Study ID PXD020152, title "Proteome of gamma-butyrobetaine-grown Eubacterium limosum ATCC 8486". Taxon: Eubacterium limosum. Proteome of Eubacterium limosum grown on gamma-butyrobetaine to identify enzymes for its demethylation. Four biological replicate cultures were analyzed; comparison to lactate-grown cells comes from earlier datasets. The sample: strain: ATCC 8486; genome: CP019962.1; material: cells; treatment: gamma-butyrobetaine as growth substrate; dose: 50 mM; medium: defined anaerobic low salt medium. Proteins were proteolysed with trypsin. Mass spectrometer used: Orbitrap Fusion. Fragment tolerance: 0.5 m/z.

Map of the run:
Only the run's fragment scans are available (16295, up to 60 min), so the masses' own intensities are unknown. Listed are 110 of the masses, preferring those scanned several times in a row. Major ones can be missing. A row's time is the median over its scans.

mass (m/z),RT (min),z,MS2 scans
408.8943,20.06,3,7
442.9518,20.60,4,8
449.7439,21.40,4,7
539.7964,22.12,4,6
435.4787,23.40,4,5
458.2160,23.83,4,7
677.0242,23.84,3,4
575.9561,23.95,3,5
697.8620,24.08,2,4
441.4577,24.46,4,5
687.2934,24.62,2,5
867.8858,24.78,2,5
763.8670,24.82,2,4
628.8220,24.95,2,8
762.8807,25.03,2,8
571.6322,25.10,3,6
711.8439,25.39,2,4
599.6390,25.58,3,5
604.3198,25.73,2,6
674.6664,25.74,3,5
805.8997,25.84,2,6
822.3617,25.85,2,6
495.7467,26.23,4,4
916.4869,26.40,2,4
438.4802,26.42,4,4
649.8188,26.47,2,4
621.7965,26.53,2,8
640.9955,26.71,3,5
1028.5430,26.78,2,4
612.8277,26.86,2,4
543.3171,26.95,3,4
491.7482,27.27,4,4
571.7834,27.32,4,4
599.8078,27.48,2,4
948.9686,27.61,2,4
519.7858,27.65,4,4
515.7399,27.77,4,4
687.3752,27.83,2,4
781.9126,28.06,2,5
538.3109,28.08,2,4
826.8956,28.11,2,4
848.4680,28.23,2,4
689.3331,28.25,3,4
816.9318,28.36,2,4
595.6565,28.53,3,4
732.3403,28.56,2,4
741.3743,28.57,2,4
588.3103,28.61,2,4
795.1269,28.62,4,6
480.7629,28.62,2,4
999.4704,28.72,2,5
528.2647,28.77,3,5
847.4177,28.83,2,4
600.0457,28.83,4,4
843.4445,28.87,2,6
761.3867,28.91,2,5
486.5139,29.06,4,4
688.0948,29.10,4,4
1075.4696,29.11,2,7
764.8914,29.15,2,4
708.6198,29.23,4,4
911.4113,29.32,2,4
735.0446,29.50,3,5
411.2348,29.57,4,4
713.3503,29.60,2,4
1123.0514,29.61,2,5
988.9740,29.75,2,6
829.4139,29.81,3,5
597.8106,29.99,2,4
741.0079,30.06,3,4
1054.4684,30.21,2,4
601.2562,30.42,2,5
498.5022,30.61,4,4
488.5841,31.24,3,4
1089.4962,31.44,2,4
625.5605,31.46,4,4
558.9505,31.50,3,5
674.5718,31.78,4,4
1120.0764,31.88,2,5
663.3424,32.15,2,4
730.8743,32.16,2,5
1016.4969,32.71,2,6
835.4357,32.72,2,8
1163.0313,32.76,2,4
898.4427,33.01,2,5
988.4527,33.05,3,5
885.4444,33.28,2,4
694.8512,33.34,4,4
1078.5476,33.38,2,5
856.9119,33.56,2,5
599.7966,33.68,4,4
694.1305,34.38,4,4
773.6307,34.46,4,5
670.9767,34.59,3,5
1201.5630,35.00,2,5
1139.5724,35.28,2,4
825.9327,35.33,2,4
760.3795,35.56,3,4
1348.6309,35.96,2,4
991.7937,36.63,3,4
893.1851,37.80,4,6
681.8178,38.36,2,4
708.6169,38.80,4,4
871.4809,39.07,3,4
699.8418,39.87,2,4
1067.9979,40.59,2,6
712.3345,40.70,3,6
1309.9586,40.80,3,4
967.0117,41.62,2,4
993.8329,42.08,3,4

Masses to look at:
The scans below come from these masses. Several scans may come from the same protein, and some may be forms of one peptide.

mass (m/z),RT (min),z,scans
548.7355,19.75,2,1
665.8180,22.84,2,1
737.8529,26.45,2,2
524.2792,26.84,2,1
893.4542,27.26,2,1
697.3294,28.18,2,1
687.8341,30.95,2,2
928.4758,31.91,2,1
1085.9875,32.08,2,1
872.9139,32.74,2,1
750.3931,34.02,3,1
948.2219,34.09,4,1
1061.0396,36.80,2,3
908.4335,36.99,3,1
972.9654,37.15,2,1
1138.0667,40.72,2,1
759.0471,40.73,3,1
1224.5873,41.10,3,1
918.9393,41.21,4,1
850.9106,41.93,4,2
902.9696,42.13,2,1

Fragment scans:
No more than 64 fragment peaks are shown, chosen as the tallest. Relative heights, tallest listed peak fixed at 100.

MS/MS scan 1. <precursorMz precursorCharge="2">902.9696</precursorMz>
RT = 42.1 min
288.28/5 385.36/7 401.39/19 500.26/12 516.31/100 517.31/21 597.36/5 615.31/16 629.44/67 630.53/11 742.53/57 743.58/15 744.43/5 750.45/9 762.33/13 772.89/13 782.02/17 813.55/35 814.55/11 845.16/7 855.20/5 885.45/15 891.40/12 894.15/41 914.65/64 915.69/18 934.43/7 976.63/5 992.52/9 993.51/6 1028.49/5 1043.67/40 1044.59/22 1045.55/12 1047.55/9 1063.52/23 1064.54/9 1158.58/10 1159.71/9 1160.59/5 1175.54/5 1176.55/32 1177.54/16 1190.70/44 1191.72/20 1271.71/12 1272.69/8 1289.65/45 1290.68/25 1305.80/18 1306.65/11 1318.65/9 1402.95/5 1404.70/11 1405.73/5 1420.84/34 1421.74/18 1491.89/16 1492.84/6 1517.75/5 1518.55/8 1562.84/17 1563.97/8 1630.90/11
Suggested sequence: LEAADDFETALIDLLR
Est. probability: 99%
From: Glutamine synthetase III (B2M23_05635, A0AAC9W2J9)
Peak assignments:
- 288.28: y2
- 385.36: b4
- 401.39: y3
- 500.26: b5
- 516.31: y4
- 517.31: y4 isotope
- 597.36: b6-H2O
- 615.31: b6
- 629.44: y5
- 630.53: y5 isotope
- 742.53: y6
- 743.58: y6 isotope
- 762.33: b7
- 782.02: y14++
- 813.55: y7
- 814.55: y7 isotope
- 891.40: b8
- 894.15: parent-H2O++
- 914.65: y8
- 915.69: y8 isotope
- 992.52: b9
- 993.51: b9 isotope
- 1043.67: y9
- 1044.59: y9 isotope
- 1063.52: b10
- 1064.54: b10 isotope
- 1158.58: b11-H2O
- 1159.71: b11-H2O isotope
- 1176.55: b11
- 1177.54: b11 isotope
- 1190.70: y10
- 1191.72: y10 isotope
- 1271.71: b12-H2O
- 1289.65: b12
- 1290.68: b12 isotope
- 1305.80: y11
- 1306.65: y11 isotope
- 1404.70: b13
- 1405.73: b13 isotope
- 1420.84: y12
- 1421.74: y12 isotope
- 1491.89: y13
- 1492.84: y13 isotope
- 1517.75: b14
- 1562.84: y14
- 1563.97: y14 isotope
- 1630.90: b15

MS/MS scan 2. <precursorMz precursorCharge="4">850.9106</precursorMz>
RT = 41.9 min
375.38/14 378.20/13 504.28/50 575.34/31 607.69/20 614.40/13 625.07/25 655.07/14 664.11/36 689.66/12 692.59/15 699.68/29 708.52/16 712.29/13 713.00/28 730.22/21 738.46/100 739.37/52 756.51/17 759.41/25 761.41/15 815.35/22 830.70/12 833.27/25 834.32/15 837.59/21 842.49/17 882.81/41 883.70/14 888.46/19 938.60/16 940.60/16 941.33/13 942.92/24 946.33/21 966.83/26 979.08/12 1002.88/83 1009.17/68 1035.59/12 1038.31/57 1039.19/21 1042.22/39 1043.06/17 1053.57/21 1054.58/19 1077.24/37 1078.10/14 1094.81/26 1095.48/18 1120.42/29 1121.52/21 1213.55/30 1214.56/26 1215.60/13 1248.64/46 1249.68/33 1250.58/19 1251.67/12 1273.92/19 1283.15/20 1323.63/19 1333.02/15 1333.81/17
Suggested sequence: DYVASVENELKPMLEDGIAIC[+57.0215]DTVYAEVEK
Est. probability: 99%
From: Cyclodeaminase/cyclohydrolase family protein (B2M23_04850, A0AAC9QS79)
Peak assignments:
- 375.38: y3
- 378.20: b3
- 504.28: y4
- 575.34: y5
- 625.07: b11++
- 664.11: y11++
- 738.46: y6
- 739.37: y6 isotope
- 837.59: y7
- 938.60: y8
- 1002.88: b18++
- 1038.31: b19++
- 1053.57: y9
- 1077.24: y19++
- 1094.81: b20++
- 1213.55: y10
- 1214.56: y10 isotope
- 1248.64: b11
- 1249.68: b11 isotope

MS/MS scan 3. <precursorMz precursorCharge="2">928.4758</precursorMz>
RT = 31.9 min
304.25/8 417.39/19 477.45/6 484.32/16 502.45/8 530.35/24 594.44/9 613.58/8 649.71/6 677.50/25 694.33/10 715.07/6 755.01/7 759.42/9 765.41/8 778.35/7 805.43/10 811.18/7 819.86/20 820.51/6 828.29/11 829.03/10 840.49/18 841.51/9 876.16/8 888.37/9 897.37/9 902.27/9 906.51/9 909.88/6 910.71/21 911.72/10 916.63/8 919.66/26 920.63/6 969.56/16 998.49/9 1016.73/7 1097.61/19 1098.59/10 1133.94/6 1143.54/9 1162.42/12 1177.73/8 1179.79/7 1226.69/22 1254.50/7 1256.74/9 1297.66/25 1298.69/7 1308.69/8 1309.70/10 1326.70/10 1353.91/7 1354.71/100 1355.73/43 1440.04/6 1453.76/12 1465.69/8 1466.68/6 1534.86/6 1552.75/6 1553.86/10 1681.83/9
Suggested sequence: VTTTVGAEQEYFLIER
Est. probability: 99%
From: Glutamine synthetase III (B2M23_05635, A0AAC9W2J9)
Peak assignments:
- 304.25: y2
- 417.39: y3
- 484.32: b5-H2O
- 502.45: b5
- 530.35: y4
- 677.50: y5
- 759.42: b8
- 840.49: y6
- 841.51: y6 isotope
- 919.66: parent-H2O++
- 969.56: y7
- 998.49: b10-H2O
- 1016.73: b10
- 1097.61: y8
- 1098.59: y8 isotope
- 1179.79: b11
- 1226.69: y9
- 1297.66: y10
- 1308.69: b12-H2O
- 1309.70: b12-NH3
- 1326.70: b12
- 1354.71: y11
- 1355.73: y11 isotope
- 1453.76: y12
- 1534.86: b14-H2O
- 1552.75: b14
- 1681.83: b15

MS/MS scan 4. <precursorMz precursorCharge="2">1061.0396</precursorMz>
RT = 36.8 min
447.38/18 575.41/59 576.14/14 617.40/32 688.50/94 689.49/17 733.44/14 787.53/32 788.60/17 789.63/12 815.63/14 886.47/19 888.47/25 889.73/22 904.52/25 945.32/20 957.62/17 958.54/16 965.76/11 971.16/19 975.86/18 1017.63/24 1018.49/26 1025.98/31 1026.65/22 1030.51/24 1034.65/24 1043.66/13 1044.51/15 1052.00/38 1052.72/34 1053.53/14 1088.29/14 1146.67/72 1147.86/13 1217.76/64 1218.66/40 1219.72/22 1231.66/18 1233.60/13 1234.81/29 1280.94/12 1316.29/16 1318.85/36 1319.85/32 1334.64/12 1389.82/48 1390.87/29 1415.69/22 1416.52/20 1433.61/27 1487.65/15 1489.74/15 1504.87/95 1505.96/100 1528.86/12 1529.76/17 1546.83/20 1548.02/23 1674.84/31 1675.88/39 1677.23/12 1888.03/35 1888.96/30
Suggested sequence: ALGDFIDATAEETVLQNVSK
Est. probability: 99%
From: Glutamine synthetase III (B2M23_05635, A0AAC9W2J9)
Peak assignments:
- 447.38: y4
- 575.41: y5
- 617.40: b6
- 688.50: y6
- 689.49: y6 isotope
- 787.53: y7
- 788.60: y7 isotope
- 886.47: b9-H2O
- 888.47: y8
- 904.52: b9
- 957.62: b10-H2O
- 1017.63: y9
- 1025.98: y19++
- 1052.00: parent-H2O++
- 1146.67: y10
- 1147.86: y10 isotope
- 1217.76: y11
- 1218.66: y11 isotope
- 1233.60: b12
- 1318.85: y12
- 1319.85: y12 isotope
- 1334.64: b13
- 1389.82: y13
- 1390.87: y13 isotope
- 1415.69: b14-H2O
- 1416.52: b14-H2O isotope
- 1504.87: y14
- 1505.96: y14 isotope
- 1528.86: b15-H2O
- 1546.83: b15
- 1548.02: b15 isotope
- 1674.84: b16
- 1675.88: b16 isotope
- 1888.03: b18
- 1888.96: b18 isotope

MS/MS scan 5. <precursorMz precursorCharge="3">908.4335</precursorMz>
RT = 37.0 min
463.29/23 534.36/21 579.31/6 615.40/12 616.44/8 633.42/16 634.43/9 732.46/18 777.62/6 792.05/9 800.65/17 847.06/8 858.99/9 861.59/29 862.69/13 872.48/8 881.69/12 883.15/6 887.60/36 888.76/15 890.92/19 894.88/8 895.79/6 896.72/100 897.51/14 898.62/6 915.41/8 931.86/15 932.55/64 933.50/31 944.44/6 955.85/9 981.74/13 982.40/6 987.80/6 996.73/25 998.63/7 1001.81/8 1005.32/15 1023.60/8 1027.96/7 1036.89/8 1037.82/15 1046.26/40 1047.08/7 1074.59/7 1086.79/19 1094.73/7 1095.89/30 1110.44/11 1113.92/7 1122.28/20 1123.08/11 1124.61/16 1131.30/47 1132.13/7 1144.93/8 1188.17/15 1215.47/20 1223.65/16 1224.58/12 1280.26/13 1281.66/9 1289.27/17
Suggested sequence: SMMSTIKEDTPLDENVAEVVANAMK
Est. probability: 99%
From: Glutamine synthetase III (B2M23_05635, A0AAC9W2J9)
Peak assignments:
- 463.29: y4
- 534.36: y5
- 615.40: y6-H2O
- 633.42: y6
- 732.46: y7
- 800.65: y15++
- 847.06: b15++
- 861.59: y8
- 862.69: y8 isotope
- 887.60: b16-H2O++
- 896.72: b16++
- 931.86: b17++
- 932.55: y9
- 933.50: y9 isotope
- 996.73: b18++
- 1023.60: b9
- 1046.26: b19++
- 1086.79: b20-H2O++
- 1095.89: b20++
- 1122.28: b21-H2O++
- 1124.61: b10
- 1131.30: b21++
- 1223.65: b23++
- 1280.26: b24-H2O++
- 1289.27: b24++

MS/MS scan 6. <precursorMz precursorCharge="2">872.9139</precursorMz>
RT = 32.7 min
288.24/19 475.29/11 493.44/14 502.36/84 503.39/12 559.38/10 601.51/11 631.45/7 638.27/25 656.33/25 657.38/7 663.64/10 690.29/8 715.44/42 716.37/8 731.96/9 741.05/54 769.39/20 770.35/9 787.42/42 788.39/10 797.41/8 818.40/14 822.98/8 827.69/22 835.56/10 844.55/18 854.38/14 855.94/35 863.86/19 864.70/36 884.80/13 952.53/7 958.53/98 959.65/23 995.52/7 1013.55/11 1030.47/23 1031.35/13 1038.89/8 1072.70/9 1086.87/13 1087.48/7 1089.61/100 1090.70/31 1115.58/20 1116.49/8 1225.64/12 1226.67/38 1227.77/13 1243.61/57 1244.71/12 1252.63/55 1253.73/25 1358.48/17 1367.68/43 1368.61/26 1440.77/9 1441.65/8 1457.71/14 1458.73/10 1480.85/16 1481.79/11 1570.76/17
Suggested sequence: TYLDYMNENVDVLR
Est. probability: 99%
From: ABC transporter substrate-binding protein (B2M23_01030, A0AAC9QRG6)
Peak assignments:
- 288.24: y2
- 475.29: b4-H2O
- 502.36: y4
- 503.39: y4 isotope
- 601.51: y5
- 638.27: b5-H2O
- 656.33: b5
- 657.38: b5 isotope
- 715.44: y6
- 716.37: y6 isotope
- 741.05: y12++
- 769.39: b6-H2O
- 770.35: b6-H2O isotope
- 787.42: b6
- 788.39: b6 isotope
- 844.55: y7
- 863.86: parent-H2O++
- 958.53: y8
- 959.65: y8 isotope
- 1030.47: b8
- 1031.35: b8 isotope
- 1089.61: y9
- 1090.70: y9 isotope
- 1225.64: b10-H2O
- 1243.61: b10
- 1244.71: b10 isotope
- 1252.63: y10
- 1253.73: y10 isotope
- 1358.48: b11
- 1367.68: y11
- 1368.61: y11 isotope
- 1457.71: b12
- 1458.73: b12 isotope
- 1480.85: y12
- 1481.79: y12 isotope
- 1570.76: b13

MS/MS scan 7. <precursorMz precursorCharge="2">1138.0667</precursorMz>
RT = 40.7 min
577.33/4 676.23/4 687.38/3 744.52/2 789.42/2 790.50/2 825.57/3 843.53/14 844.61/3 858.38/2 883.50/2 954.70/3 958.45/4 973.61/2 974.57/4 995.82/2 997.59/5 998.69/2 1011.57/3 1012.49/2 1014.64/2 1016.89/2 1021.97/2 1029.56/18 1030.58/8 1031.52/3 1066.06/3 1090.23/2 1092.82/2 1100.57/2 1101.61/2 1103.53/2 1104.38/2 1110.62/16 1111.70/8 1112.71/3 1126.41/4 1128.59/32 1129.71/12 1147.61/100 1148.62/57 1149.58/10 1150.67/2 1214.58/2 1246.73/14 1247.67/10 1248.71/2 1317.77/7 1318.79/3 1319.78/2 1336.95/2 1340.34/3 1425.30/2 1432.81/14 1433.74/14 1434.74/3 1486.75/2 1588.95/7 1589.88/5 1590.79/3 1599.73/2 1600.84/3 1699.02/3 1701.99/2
Suggested sequence: DLVMDLGVDAVPNFIVDATDR
Est. probability: 99%
From: Glutamine synthetase III (B2M23_05635, A0AAC9W2J9)
Peak assignments:
- 577.33: y5
- 687.38: b6
- 744.52: b7
- 789.42: y7
- 825.57: b8-H2O
- 843.53: b8
- 844.61: b8 isotope
- 958.45: b9
- 974.57: y18++
- 1011.57: b10-H2O
- 1029.56: b10
- 1030.58: b10 isotope
- 1110.62: b11-H2O
- 1111.70: b11-H2O isotope
- 1128.59: b11
- 1129.71: b11 isotope
- 1147.61: y10
- 1148.62: y10 isotope
- 1246.73: y11
- 1247.67: y11 isotope
- 1317.77: y12
- 1318.79: y12 isotope
- 1432.81: y13
- 1433.74: y13 isotope
- 1486.75: b14
- 1588.95: y15
- 1589.88: y15 isotope
- 1699.02: b16
- 1701.99: y16

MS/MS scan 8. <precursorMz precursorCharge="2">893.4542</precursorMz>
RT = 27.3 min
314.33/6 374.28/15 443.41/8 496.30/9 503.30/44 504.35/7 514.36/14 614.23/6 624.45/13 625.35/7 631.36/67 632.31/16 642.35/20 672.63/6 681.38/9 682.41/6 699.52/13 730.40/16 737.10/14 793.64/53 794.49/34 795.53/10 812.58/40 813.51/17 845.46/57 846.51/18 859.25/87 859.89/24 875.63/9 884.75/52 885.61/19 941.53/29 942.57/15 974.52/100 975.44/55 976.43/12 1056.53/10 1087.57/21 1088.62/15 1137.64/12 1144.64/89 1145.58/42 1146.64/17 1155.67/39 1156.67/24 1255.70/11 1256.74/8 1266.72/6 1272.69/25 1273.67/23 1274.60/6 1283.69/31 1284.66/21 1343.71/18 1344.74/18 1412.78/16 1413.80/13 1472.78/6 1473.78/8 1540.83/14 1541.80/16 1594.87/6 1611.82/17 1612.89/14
Suggested sequence: TVIEAQGIEDVQEQAR
Est. probability: 99%
From: Glutamine synthetase III (B2M23_05635, A0AAC9W2J9)
Peak assignments:
- 314.33: b3
- 374.28: y3
- 443.41: b4
- 496.30: b5-H2O
- 503.30: y4
- 504.35: y4 isotope
- 514.36: b5
- 624.45: b6-H2O
- 631.36: y5
- 632.31: y5 isotope
- 642.35: b6
- 672.63: y12++
- 681.38: b7-H2O
- 699.52: b7
- 730.40: y6
- 737.10: y13++
- 793.64: y14++
- 812.58: b8
- 813.51: b8 isotope
- 845.46: y7
- 846.51: y7 isotope
- 884.75: parent-H2O++
- 941.53: b9
- 942.57: b9 isotope
- 974.52: y8
- 975.44: y8 isotope
- 1056.53: b10
- 1087.57: y9
- 1088.62: y9 isotope
- 1137.64: b11-H2O
- 1144.64: y10
- 1145.58: y10 isotope
- 1155.67: b11
- 1156.67: b11 isotope
- 1255.70: a12 or y11-NH3
- 1266.72: b12-NH3
- 1272.69: y11
- 1273.67: y11 isotope
- 1283.69: b12
- 1284.66: b12 isotope
- 1343.71: y12
- 1344.74: y12 isotope
- 1412.78: b13
- 1413.80: b13 isotope
- 1472.78: y13
- 1540.83: b14
- 1594.87: b15-NH3
- 1611.82: b15
- 1612.89: b15 isotope

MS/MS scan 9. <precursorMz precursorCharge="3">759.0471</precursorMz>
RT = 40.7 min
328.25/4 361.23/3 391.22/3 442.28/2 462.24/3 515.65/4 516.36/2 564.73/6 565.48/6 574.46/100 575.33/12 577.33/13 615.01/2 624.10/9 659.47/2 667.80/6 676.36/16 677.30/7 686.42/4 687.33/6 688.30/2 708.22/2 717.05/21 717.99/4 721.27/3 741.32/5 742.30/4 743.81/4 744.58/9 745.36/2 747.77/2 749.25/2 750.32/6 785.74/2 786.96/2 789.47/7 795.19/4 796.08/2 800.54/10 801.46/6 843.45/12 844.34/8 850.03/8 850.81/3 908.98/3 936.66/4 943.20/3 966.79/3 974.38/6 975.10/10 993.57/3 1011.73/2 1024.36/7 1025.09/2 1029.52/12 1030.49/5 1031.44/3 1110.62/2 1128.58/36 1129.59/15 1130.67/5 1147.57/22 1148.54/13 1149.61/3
The same neutral mass as scan 7, in a different charge state and at about the same time. Recurring here: scan 7's b6, b8, b10, b11, y5, y7 and y10.
Suggested sequence: DLVMDLGVDAVPNFIVDATDR
Est. probability: 99%
From: Glutamine synthetase III (B2M23_05635, A0AAC9W2J9)
Peak assignments:
- 328.25: b3
- 391.22: y3
- 462.24: y4
- 574.46: y10++
- 577.33: y5
- 624.10: y11++
- 676.36: y6
- 677.30: y6 isotope
- 687.33: b6
- 688.30: b6 isotope
- 717.05: y13++
- 789.47: y7
- 800.54: b15++
- 843.45: b8
- 844.34: b8 isotope
- 850.03: b16++
- 908.98: y17++
- 943.20: b18++
- 993.57: b19++
- 1029.52: b10
- 1030.49: b10 isotope
- 1110.62: b11-H2O
- 1128.58: b11
- 1129.59: b11 isotope
- 1147.57: y10
- 1148.54: y10 isotope

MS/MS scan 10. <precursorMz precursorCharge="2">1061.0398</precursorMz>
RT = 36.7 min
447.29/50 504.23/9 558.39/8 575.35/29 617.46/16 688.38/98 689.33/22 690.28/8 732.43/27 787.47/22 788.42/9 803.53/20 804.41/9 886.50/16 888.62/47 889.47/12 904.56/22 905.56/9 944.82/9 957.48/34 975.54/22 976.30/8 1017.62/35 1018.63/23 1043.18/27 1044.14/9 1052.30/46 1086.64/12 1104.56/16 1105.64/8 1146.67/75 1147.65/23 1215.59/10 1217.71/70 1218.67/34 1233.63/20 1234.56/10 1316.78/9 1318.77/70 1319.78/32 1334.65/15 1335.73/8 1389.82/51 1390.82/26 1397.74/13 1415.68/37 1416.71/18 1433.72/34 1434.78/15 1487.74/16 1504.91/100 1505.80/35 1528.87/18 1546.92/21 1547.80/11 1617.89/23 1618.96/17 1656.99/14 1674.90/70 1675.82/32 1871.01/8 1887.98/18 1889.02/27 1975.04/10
The same precursor as scan 4 and at about the same time. Shared peaks include that scan's y7, y8, y9, y10, y11, y12, y13 and y14.
Suggested sequence: ALGDFIDATAEETVLQNVSK
Est. probability: 99%
From: Glutamine synthetase III (B2M23_05635, A0AAC9W2J9)
Peak assignments:
- 447.29: y4
- 504.23: b5
- 558.39: y5-NH3
- 575.35: y5
- 617.46: b6
- 688.38: y6
- 689.33: y6 isotope
- 732.43: b7
- 787.47: y7
- 788.42: y7 isotope
- 803.53: b8
- 804.41: b8 isotope
- 886.50: b9-H2O
- 888.62: y8
- 889.47: y8 isotope
- 904.56: b9
- 905.56: b9 isotope
- 957.48: b10-H2O
- 975.54: b10
- 1017.62: y9
- 1018.63: y9 isotope
- 1052.30: parent-H2O++
- 1086.64: b11-H2O
- 1104.56: b11
- 1105.64: b11 isotope
- 1146.67: y10
- 1147.65: y10 isotope
- 1215.59: b12-H2O
- 1217.71: y11
- 1218.67: y11 isotope
- 1233.63: b12
- 1234.56: b12 isotope
- 1318.77: y12
- 1319.78: y12 isotope
- 1334.65: b13
- 1335.73: b13 isotope
- 1389.82: y13
- 1390.82: y13 isotope
- 1415.68: b14-H2O
- 1416.71: b14-H2O isotope
- 1433.72: b14
- 1434.78: b14 isotope
- 1487.74: y14-NH3
- 1504.91: y14
- 1505.80: y14 isotope
- 1528.87: b15-H2O
- 1546.92: b15
- 1547.80: b15 isotope
- 1617.89: y15
- 1618.96: y15 isotope
- 1674.90: b16
- 1675.82: b16 isotope
- 1871.01: b18-NH3
- 1887.98: b18
- 1975.04: b19

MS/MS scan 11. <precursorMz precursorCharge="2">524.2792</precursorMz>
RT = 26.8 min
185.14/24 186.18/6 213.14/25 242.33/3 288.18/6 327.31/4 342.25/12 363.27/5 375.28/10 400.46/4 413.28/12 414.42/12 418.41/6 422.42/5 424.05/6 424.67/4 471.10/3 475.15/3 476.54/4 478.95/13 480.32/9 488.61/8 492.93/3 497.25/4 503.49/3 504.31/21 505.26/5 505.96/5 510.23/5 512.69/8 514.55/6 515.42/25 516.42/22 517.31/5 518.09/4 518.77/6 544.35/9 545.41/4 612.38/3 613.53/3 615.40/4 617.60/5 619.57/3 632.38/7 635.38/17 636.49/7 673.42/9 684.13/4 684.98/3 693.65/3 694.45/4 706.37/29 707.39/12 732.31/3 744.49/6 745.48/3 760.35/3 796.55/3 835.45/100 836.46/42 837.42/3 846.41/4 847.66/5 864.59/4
Suggested sequence: VIEAMESLR
Est. probability: 99%
From: Glutamine synthetase III (B2M23_05635, A0AAC9W2J9)
Peak assignments:
- 185.14: a2
- 213.14: b2
- 288.18: y2
- 342.25: b3
- 375.28: y3
- 413.28: b4
- 504.31: y4
- 505.26: y4 isotope
- 515.42: parent-H2O++
- 544.35: b5
- 545.41: b5 isotope
- 635.38: y5
- 636.49: y5 isotope
- 673.42: b6
- 706.37: y6
- 707.39: y6 isotope
- 760.35: b7
- 835.45: y7
- 836.46: y7 isotope

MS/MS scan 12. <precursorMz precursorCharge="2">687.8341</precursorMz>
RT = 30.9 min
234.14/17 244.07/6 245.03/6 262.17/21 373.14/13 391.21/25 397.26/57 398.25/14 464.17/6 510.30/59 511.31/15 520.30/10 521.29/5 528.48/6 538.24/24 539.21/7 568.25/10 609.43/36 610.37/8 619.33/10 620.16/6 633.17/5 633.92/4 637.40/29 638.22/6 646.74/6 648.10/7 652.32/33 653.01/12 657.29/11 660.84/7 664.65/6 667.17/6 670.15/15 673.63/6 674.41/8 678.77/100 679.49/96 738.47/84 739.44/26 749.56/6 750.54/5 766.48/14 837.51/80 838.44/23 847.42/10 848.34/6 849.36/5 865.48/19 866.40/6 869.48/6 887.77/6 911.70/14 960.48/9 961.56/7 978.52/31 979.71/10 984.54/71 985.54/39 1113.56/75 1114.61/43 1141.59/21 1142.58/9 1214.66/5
Suggested sequence: C[+57.0215]TEFVEVLYSK
Est. probability: 99%
From: Cyclodeaminase/cyclohydrolase family protein (B2M23_04850, A0AAC9QS79)
Peak assignments:
- 234.14: a2 or y2
- 244.07: b2-H2O
- 262.17: b2
- 373.14: b3-H2O
- 391.21: b3
- 397.26: y3
- 398.25: y3 isotope
- 510.30: y4
- 511.31: y4 isotope
- 520.30: b4-H2O
- 538.24: b4
- 539.21: b4 isotope
- 609.43: y5
- 610.37: y5 isotope
- 619.33: b5-H2O
- 637.40: b5
- 638.22: b5 isotope
- 678.77: parent-H2O++
- 738.47: y6
- 739.44: y6 isotope
- 766.48: b6
- 837.51: y7
- 838.44: y7 isotope
- 847.42: b7-H2O
- 848.34: b7-H2O isotope
- 865.48: b7
- 866.40: b7 isotope
- 960.48: b8-H2O
- 961.56: b8-H2O isotope
- 978.52: b8
- 979.71: b8 isotope
- 984.54: y8
- 985.54: y8 isotope
- 1113.56: y9
- 1114.61: y9 isotope
- 1141.59: b9
- 1142.58: b9 isotope
- 1214.66: y10

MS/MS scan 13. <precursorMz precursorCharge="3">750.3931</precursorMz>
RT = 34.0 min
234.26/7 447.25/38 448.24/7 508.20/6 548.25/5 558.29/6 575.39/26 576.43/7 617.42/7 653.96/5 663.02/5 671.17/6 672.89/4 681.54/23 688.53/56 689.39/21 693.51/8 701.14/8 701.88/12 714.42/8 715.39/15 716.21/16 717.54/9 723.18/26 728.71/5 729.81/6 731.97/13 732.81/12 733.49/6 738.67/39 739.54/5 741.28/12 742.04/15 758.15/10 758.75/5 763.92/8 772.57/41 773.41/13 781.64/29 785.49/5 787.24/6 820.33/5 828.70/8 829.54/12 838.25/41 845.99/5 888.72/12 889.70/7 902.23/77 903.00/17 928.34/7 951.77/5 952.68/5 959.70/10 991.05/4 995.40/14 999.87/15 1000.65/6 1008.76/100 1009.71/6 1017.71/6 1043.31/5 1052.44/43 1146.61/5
Compared with scan 10, the neutral mass is about 128.09 Da heavier. Recurring here: that scan's y4, y5, y6, y8, y9 and y10.
Suggested sequence: KALGDFIDATAEETVLQNVSK
Est. probability: 90%
From: Glutamine synthetase III (B2M23_05635, A0AAC9W2J9)
Peak assignments:
- 234.26: y2
- 447.25: y4
- 448.24: y4 isotope
- 558.29: y5-NH3
- 575.39: y5
- 576.43: y5 isotope
- 681.54: b13++
- 688.53: y6
- 689.39: y6 isotope
- 717.54: a7
- 723.18: b14-H2O++
- 731.97: b14++
- 772.57: b15-H2O++
- 781.64: b15++
- 838.25: b16++
- 888.72: y8
- 889.70: y8 isotope
- 902.23: b17++
- 1008.76: b19++
- 1017.71: y9
- 1052.44: b20++
- 1146.61: y10

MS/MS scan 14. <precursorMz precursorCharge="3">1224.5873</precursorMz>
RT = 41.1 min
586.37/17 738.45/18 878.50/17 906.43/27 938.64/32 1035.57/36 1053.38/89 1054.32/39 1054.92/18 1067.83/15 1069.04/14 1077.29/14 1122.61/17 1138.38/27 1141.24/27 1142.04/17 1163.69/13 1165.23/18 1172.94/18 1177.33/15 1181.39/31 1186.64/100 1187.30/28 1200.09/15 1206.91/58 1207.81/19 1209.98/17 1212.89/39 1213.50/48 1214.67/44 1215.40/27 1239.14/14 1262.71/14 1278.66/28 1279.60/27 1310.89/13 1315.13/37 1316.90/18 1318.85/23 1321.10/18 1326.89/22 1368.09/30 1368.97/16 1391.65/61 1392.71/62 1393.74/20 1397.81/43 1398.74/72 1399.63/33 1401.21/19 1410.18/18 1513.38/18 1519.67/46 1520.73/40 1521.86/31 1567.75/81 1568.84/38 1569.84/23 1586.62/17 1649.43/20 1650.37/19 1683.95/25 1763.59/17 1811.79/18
Against scan 2, the neutral mass is about 271.13 Da heavier. The peaks in common include that scan's y6, y8, y10 and y19++. Moved by the same mass, divided by the ion's charge: scan 2's b11 to 1519.67 (b13 here), b18++ to 1138.38 (b20++ here).
Suggested sequence: DRDYVASVENELKPMLEDGIAIC[+57.0215]DTVYAEVEK
Est. probability: 90%
From: Cyclodeaminase/cyclohydrolase family protein (B2M23_04850, A0AAC9QS79)
Peak assignments:
- 738.45: y6
- 878.50: a8
- 906.43: b8 or y16++
- 938.64: y8
- 1035.57: b9
- 1053.38: y9 or b18++
- 1077.29: y19++
- 1138.38: b20++
- 1141.24: y20++
- 1186.64: y31+++
- 1213.50: y10
- 1214.67: y10 isotope
- 1278.66: b11
- 1279.60: b11 isotope
- 1368.09: b24++
- 1391.65: b12
- 1392.71: b12 isotope
- 1397.81: y12
- 1519.67: b13
- 1520.73: b13 isotope
- 1567.75: y14
- 1568.84: y14 isotope
- 1649.43: b29++
- 1763.59: b31++
- 1811.79: y16

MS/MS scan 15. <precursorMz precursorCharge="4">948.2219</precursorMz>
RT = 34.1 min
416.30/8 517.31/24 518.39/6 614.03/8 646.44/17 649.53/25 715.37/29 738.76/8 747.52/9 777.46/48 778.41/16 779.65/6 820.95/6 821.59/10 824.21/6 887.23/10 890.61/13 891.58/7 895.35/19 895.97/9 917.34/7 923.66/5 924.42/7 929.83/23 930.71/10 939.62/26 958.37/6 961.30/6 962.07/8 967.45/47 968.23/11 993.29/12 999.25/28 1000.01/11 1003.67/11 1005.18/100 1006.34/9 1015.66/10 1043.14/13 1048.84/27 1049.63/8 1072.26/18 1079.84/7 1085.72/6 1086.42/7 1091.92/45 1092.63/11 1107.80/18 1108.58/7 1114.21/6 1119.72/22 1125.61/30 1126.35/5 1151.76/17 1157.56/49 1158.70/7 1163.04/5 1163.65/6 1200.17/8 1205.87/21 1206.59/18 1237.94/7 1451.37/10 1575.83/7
Suggested sequence: HNEVAPAQHELAPVFSTSNLATDNNQLIMETLQR selected as M+1
Est. probability: 85%
Alternative assignments: another sequence or form, 15%
From: Glutamine synthetase III (B2M23_05635, A0AAC9W2J9)
Peak assignments:
- 416.30: y3
- 517.31: y4
- 518.39: y4 isotope
- 614.03: b11++
- 646.44: y5
- 649.53: b12++
- 715.37: b20+++
- 747.52: b14++
- 777.46: y6
- 778.41: y6 isotope
- 820.95: b15++
- 824.21: y14++
- 890.61: y7
- 891.58: y7 isotope
- 929.83: b26+++
- 967.45: b27+++ or b9-NH3
- 1003.67: y8
- 1005.18: b28+++
- 1015.66: b19++
- 1048.84: b29+++
- 1072.26: b20++
- 1091.92: b30+++
- 1107.80: b21++
- 1125.61: b31+++
- 1205.87: b33+++
- 1206.59: b23-H2O++
- 1575.83: y13

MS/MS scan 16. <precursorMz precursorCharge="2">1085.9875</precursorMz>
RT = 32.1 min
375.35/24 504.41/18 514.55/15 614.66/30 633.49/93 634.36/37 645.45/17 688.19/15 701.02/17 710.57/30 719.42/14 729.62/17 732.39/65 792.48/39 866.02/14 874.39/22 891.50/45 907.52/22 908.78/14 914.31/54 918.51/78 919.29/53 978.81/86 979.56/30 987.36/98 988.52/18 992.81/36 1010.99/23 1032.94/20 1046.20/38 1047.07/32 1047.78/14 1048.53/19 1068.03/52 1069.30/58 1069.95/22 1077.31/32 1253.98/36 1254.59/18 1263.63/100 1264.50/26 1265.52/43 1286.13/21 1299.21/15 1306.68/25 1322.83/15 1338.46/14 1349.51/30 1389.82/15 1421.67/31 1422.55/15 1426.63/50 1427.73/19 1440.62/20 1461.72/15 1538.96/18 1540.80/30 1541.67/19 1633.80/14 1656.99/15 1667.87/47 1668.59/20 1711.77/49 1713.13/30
Suggested sequence: VVFNGNNYSEEWVEEAER
Est. probability: 99%
From: Glutamine synthetase III (B2M23_05635, A0AAC9W2J9)
Peak assignments:
- 375.35: y3
- 504.41: y4
- 633.49: y5
- 634.36: y5 isotope
- 732.39: y6
- 891.50: b8-NH3
- 918.51: y7
- 987.36: y16++
- 1047.78: y8
- 1077.31: parent-H2O++
- 1263.63: y10
- 1264.50: y10 isotope
- 1421.67: b12-H2O
- 1422.55: b12-H2O isotope
- 1426.63: y11
- 1427.73: y11 isotope
- 1538.96: b13
- 1540.80: y12
- 1541.67: y12 isotope
- 1667.87: b14
- 1711.77: y14

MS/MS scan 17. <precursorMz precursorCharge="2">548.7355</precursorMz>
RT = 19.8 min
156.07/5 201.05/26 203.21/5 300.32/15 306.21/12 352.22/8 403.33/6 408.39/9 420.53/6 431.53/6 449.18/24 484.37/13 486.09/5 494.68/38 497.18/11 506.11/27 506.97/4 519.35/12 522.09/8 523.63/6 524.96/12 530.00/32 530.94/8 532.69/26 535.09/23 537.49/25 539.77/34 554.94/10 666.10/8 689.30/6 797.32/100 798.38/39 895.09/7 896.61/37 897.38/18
Suggested sequence: AEVMEEC[+57.0215]TK
Est. probability: 99%
From: Cyclodeaminase/cyclohydrolase family protein (B2M23_04850, A0AAC9QS79)
Peak assignments:
- 201.05: b2
- 300.32: b3
- 403.33: a4
- 408.39: y3
- 431.53: b4
- 449.18: y7++
- 519.35: y4-H2O
- 537.49: y4
- 539.77: parent-H2O++
- 689.30: b6
- 797.32: y6
- 798.38: y6 isotope
- 896.61: y7

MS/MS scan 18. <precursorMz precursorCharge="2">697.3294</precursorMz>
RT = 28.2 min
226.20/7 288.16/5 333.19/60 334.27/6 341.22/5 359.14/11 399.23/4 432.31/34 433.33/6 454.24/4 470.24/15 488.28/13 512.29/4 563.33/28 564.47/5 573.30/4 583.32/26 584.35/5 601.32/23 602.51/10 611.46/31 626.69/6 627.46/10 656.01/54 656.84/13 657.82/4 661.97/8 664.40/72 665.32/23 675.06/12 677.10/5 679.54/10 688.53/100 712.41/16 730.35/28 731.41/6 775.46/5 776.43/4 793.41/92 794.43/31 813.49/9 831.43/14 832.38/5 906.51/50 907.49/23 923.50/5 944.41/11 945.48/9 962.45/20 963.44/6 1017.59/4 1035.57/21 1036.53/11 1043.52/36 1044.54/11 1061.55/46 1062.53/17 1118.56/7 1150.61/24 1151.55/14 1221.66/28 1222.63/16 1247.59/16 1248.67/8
Suggested sequence: ATADELETMVGEK
Est. probability: 99%
From: Glutamine synthetase III (B2M23_05635, A0AAC9W2J9)
Peak assignments:
- 226.20: b3-H2O
- 333.19: y3
- 341.22: b4-H2O
- 359.14: b4
- 432.31: y4
- 433.33: y4 isotope
- 470.24: b5-H2O
- 488.28: b5
- 563.33: y5
- 564.47: y5 isotope
- 573.30: a6
- 583.32: b6-H2O
- 584.35: b6-H2O isotope
- 601.32: b6
- 602.51: b6 isotope
- 611.46: y11++
- 661.97: y12++
- 664.40: y6
- 665.32: y6 isotope
- 688.53: parent-H2O++
- 712.41: b7-H2O
- 730.35: b7
- 731.41: b7 isotope
- 775.46: y7-H2O
- 793.41: y7
- 794.43: y7 isotope
- 813.49: b8-H2O
- 831.43: b8
- 832.38: b8 isotope
- 906.51: y8
- 907.49: y8 isotope
- 944.41: b9-H2O
- 962.45: b9
- 963.44: b9 isotope
- 1017.59: y9-H2O
- 1035.57: y9
- 1036.53: y9 isotope
- 1043.52: b10-H2O
- 1044.54: b10-H2O isotope
- 1061.55: b10
- 1062.53: b10 isotope
- 1118.56: b11
- 1150.61: y10
- 1151.55: y10 isotope
- 1221.66: y11
- 1222.63: y11 isotope
- 1247.59: b12
- 1248.67: b12 isotope

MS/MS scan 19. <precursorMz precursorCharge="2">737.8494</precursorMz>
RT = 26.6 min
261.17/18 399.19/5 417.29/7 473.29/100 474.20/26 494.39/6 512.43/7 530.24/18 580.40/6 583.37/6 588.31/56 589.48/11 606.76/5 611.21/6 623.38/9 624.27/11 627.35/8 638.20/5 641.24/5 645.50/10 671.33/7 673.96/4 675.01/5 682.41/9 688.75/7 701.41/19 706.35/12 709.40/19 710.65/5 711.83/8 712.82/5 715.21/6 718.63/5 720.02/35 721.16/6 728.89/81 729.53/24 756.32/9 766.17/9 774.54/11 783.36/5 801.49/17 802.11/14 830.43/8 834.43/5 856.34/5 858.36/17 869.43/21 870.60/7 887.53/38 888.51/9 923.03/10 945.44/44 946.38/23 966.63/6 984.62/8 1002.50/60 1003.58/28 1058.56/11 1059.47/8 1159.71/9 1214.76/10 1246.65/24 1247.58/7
Suggested sequence: IDSTLDEIDPDNK
Est. probability: 99%
From: ABC transporter substrate-binding protein (B2M23_01030, A0AAC9QRG6)
Peak assignments:
- 261.17: y2
- 399.19: b4-H2O
- 417.29: b4
- 473.29: y4
- 474.20: y4 isotope
- 512.43: b5-H2O
- 530.24: b5
- 580.40: y10++
- 588.31: y5
- 589.48: y5 isotope
- 627.35: b6-H2O
- 645.50: b6
- 701.41: y6
- 728.89: parent-H2O++
- 756.32: b7-H2O
- 774.54: b7
- 830.43: y7
- 869.43: b8-H2O
- 870.60: b8-H2O isotope
- 887.53: b8
- 888.51: b8 isotope
- 945.44: y8
- 946.38: y8 isotope
- 984.62: b9-H2O
- 1002.50: b9
- 1003.58: b9 isotope
- 1058.56: y9
- 1059.47: y9 isotope
- 1159.71: y10
- 1246.65: y11
- 1247.58: y11 isotope

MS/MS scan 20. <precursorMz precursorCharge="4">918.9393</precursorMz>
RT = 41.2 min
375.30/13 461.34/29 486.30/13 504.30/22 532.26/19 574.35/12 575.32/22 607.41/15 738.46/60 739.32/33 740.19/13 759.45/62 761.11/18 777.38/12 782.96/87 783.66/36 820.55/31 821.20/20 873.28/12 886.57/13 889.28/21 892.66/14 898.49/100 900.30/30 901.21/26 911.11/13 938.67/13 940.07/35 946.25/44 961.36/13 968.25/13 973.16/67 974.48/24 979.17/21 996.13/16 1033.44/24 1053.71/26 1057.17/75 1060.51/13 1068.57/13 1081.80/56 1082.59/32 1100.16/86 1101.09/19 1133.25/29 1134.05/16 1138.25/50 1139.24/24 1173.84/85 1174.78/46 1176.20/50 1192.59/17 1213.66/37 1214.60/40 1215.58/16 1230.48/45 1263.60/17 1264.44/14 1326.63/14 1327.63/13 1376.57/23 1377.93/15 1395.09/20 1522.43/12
Against scan 14, the neutral mass is about 0.99 Da heavier. Shared peaks include scan 14's y6, y8 and y10.
Suggested sequence: DRDYVASVEN[+0.9840]ELKPMLEDGIAIC[+57.0215]DTVYAEVEK
Est. probability: 75%
Alternative assignments: another sequence or form, 25%
From: Cyclodeaminase/cyclohydrolase family protein (B2M23_04850, A0AAC9QS79), if the peptide is right
Peak assignments:
- 375.30: y3
- 486.30: y4-H2O
- 504.30: y4
- 532.26: b4-H2O
- 575.32: y5
- 607.41: y10++
- 738.46: y6
- 739.32: y6 isotope
- 759.45: b20+++
- 761.11: b13++ or y20+++
- 938.67: y8
- 946.25: b25+++
- 996.13: b17++
- 1053.71: b18++ or y9
- 1057.17: b28+++
- 1081.80: b19++
- 1173.84: b21++
- 1213.66: y10
- 1230.48: b22++
- 1326.63: y11
- 1327.63: y11 isotope

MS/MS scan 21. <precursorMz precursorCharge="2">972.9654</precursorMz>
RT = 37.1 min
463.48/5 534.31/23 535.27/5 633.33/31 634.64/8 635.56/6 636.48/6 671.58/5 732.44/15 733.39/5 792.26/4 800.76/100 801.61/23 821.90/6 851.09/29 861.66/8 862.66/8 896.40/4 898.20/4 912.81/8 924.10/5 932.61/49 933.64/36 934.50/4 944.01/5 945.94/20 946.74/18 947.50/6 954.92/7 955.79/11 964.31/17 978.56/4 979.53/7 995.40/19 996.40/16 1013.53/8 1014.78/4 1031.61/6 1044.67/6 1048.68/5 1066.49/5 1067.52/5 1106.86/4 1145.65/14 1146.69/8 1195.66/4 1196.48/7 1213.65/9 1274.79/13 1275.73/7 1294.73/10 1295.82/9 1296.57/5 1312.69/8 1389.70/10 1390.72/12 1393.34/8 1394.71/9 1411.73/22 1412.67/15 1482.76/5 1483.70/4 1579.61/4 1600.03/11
Against scan 5, the neutral mass is about 778.36 Da lighter. Recurring here: scan 5's y4, y5, y6, y7, y8, y9 and y15++.
Suggested sequence: EDTPLDENVAEVVANAMK
Est. probability: 99%
From: Glutamine synthetase III (B2M23_05635, A0AAC9W2J9)
Peak assignments:
- 463.48: y4
- 534.31: y5
- 535.27: y5 isotope
- 633.33: y6
- 732.44: y7
- 733.39: y7 isotope
- 800.76: y15++
- 851.09: y16++
- 861.66: y8
- 896.40: b8-H2O
- 932.61: y9
- 933.64: y9 isotope
- 964.31: parent-H2O++
- 995.40: b9-H2O
- 1013.53: b9
- 1031.61: y10
- 1066.49: b10-H2O
- 1145.65: y11
- 1146.69: y11 isotope
- 1195.66: b11-H2O
- 1196.48: b11-NH3
- 1213.65: b11
- 1274.79: y12
- 1275.73: y12 isotope
- 1294.73: b12-H2O
- 1295.82: b12-H2O isotope
- 1312.69: b12
- 1389.70: y13
- 1394.71: b13-NH3
- 1411.73: b13
- 1412.67: b13 isotope
- 1482.76: b14
- 1483.70: b14 isotope
- 1600.03: y15

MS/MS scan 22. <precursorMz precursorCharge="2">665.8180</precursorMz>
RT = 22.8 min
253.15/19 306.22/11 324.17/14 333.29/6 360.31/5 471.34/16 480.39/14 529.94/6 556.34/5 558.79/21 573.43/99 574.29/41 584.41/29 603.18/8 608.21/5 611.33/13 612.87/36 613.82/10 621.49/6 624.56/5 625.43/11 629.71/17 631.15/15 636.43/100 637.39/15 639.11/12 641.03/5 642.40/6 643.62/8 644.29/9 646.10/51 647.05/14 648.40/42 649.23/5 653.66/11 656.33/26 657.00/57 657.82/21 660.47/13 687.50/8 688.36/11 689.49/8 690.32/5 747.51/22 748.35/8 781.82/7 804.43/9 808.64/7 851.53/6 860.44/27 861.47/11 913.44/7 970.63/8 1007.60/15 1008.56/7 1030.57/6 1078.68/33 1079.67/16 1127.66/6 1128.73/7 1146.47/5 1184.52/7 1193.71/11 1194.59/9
Suggested sequence: HDAFISPTEEGK
Est. probability: 99%
From: Glutamine synthetase III (B2M23_05635, A0AAC9W2J9)
Peak assignments:
- 253.15: b2
- 306.22: b3-H2O
- 324.17: b3
- 333.29: y3
- 471.34: b4
- 556.34: a5
- 584.41: b5
- 642.40: y6-H2O
- 657.00: parent-H2O++
- 660.47: y6
- 747.51: y7
- 748.35: y7 isotope
- 851.53: b8-H2O
- 860.44: y8
- 861.47: y8 isotope
- 970.63: a9
- 1007.60: y9
- 1008.56: y9 isotope
- 1078.68: y10
- 1079.67: y10 isotope
- 1127.66: b10
- 1184.52: b11
- 1193.71: y11
- 1194.59: y11 isotope

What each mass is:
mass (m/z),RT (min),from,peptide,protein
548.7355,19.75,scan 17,AEVMEEC[+57.0215]TK,Cyclodeaminase/cyclohydrolase family protein (A0AAC9QS79)
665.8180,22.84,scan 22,HDAFISPTEEGK,Glutamine synthetase III (A0AAC9W2J9)
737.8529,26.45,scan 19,IDSTLDEIDPDNK,ABC transporter substrate-binding protein (A0AAC9QRG6)
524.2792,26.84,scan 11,VIEAMESLR,Glutamine synthetase III (A0AAC9W2J9)
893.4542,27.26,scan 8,TVIEAQGIEDVQEQAR,Glutamine synthetase III (A0AAC9W2J9)
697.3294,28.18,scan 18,ATADELETMVGEK,Glutamine synthetase III (A0AAC9W2J9)
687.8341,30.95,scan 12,C[+57.0215]TEFVEVLYSK,Cyclodeaminase/cyclohydrolase family protein (A0AAC9QS79)
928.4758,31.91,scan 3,VTTTVGAEQEYFLIER,Glutamine synthetase III (A0AAC9W2J9)
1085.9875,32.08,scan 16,VVFNGNNYSEEWVEEAER,Glutamine synthetase III (A0AAC9W2J9)
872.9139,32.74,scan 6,TYLDYMNENVDVLR,ABC transporter substrate-binding protein (A0AAC9QRG6)
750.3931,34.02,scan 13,KALGDFIDATAEETVLQNVSK,Glutamine synthetase III (A0AAC9W2J9)
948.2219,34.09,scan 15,HNEVAPAQHELAPVFSTSNLATDNNQLIMETLQR selected as M+1,Glutamine synthetase III (A0AAC9W2J9)
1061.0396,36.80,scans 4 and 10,ALGDFIDATAEETVLQNVSK,Glutamine synthetase III (A0AAC9W2J9)
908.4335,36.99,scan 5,SMMSTIKEDTPLDENVAEVVANAMK,Glutamine synthetase III (A0AAC9W2J9)
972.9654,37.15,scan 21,EDTPLDENVAEVVANAMK,Glutamine synthetase III (A0AAC9W2J9)
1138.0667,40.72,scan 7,DLVMDLGVDAVPNFIVDATDR,Glutamine synthetase III (A0AAC9W2J9)
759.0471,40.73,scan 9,DLVMDLGVDAVPNFIVDATDR,Glutamine synthetase III (A0AAC9W2J9)
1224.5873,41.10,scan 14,DRDYVASVENELKPMLEDGIAIC[+57.0215]DTVYAEVEK,Cyclodeaminase/cyclohydrolase family protein (A0AAC9QS79)
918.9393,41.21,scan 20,DRDYVASVEN[+0.9840]ELKPMLEDGIAIC[+57.0215]DTVYAEVEK (uncertain),"Cyclodeaminase/cyclohydrolase family protein (A0AAC9QS79), if the peptide is right"
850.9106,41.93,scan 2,DYVASVENELKPMLEDGIAIC[+57.0215]DTVYAEVEK,Cyclodeaminase/cyclohydrolase family protein (A0AAC9QS79)
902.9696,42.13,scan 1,LEAADDFETALIDLLR,Glutamine synthetase III (A0AAC9W2J9)

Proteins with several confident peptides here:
- Scans 1, 3, 4, 5, 7, 8, 9, 10, 11, 13, 15, 16, 18, 21 and 22: 13 peptides of Glutamine synthetase III (B2M23_05635, A0AAC9W2J9). These scans cover residues 39-63, 89-100, 196-211, 272-305, 423-443, 489-504, 513-530, 615-635, 650-665 and 671-692 of its 706 residues.
- Scans 2, 12, 14 and 17: 4 peptides of Cyclodeaminase/cyclohydrolase family protein (B2M23_04850, A0AAC9QS79). These scans cover residues 8-18, 105-113 and 175-206 of its 209 residues. Scan 20 may belong here too.
- Scans 6 and 19: 2 peptides of ABC transporter substrate-binding protein (B2M23_01030, A0AAC9QRG6). These scans cover residues 173-185 and 311-324 of its 328 residues.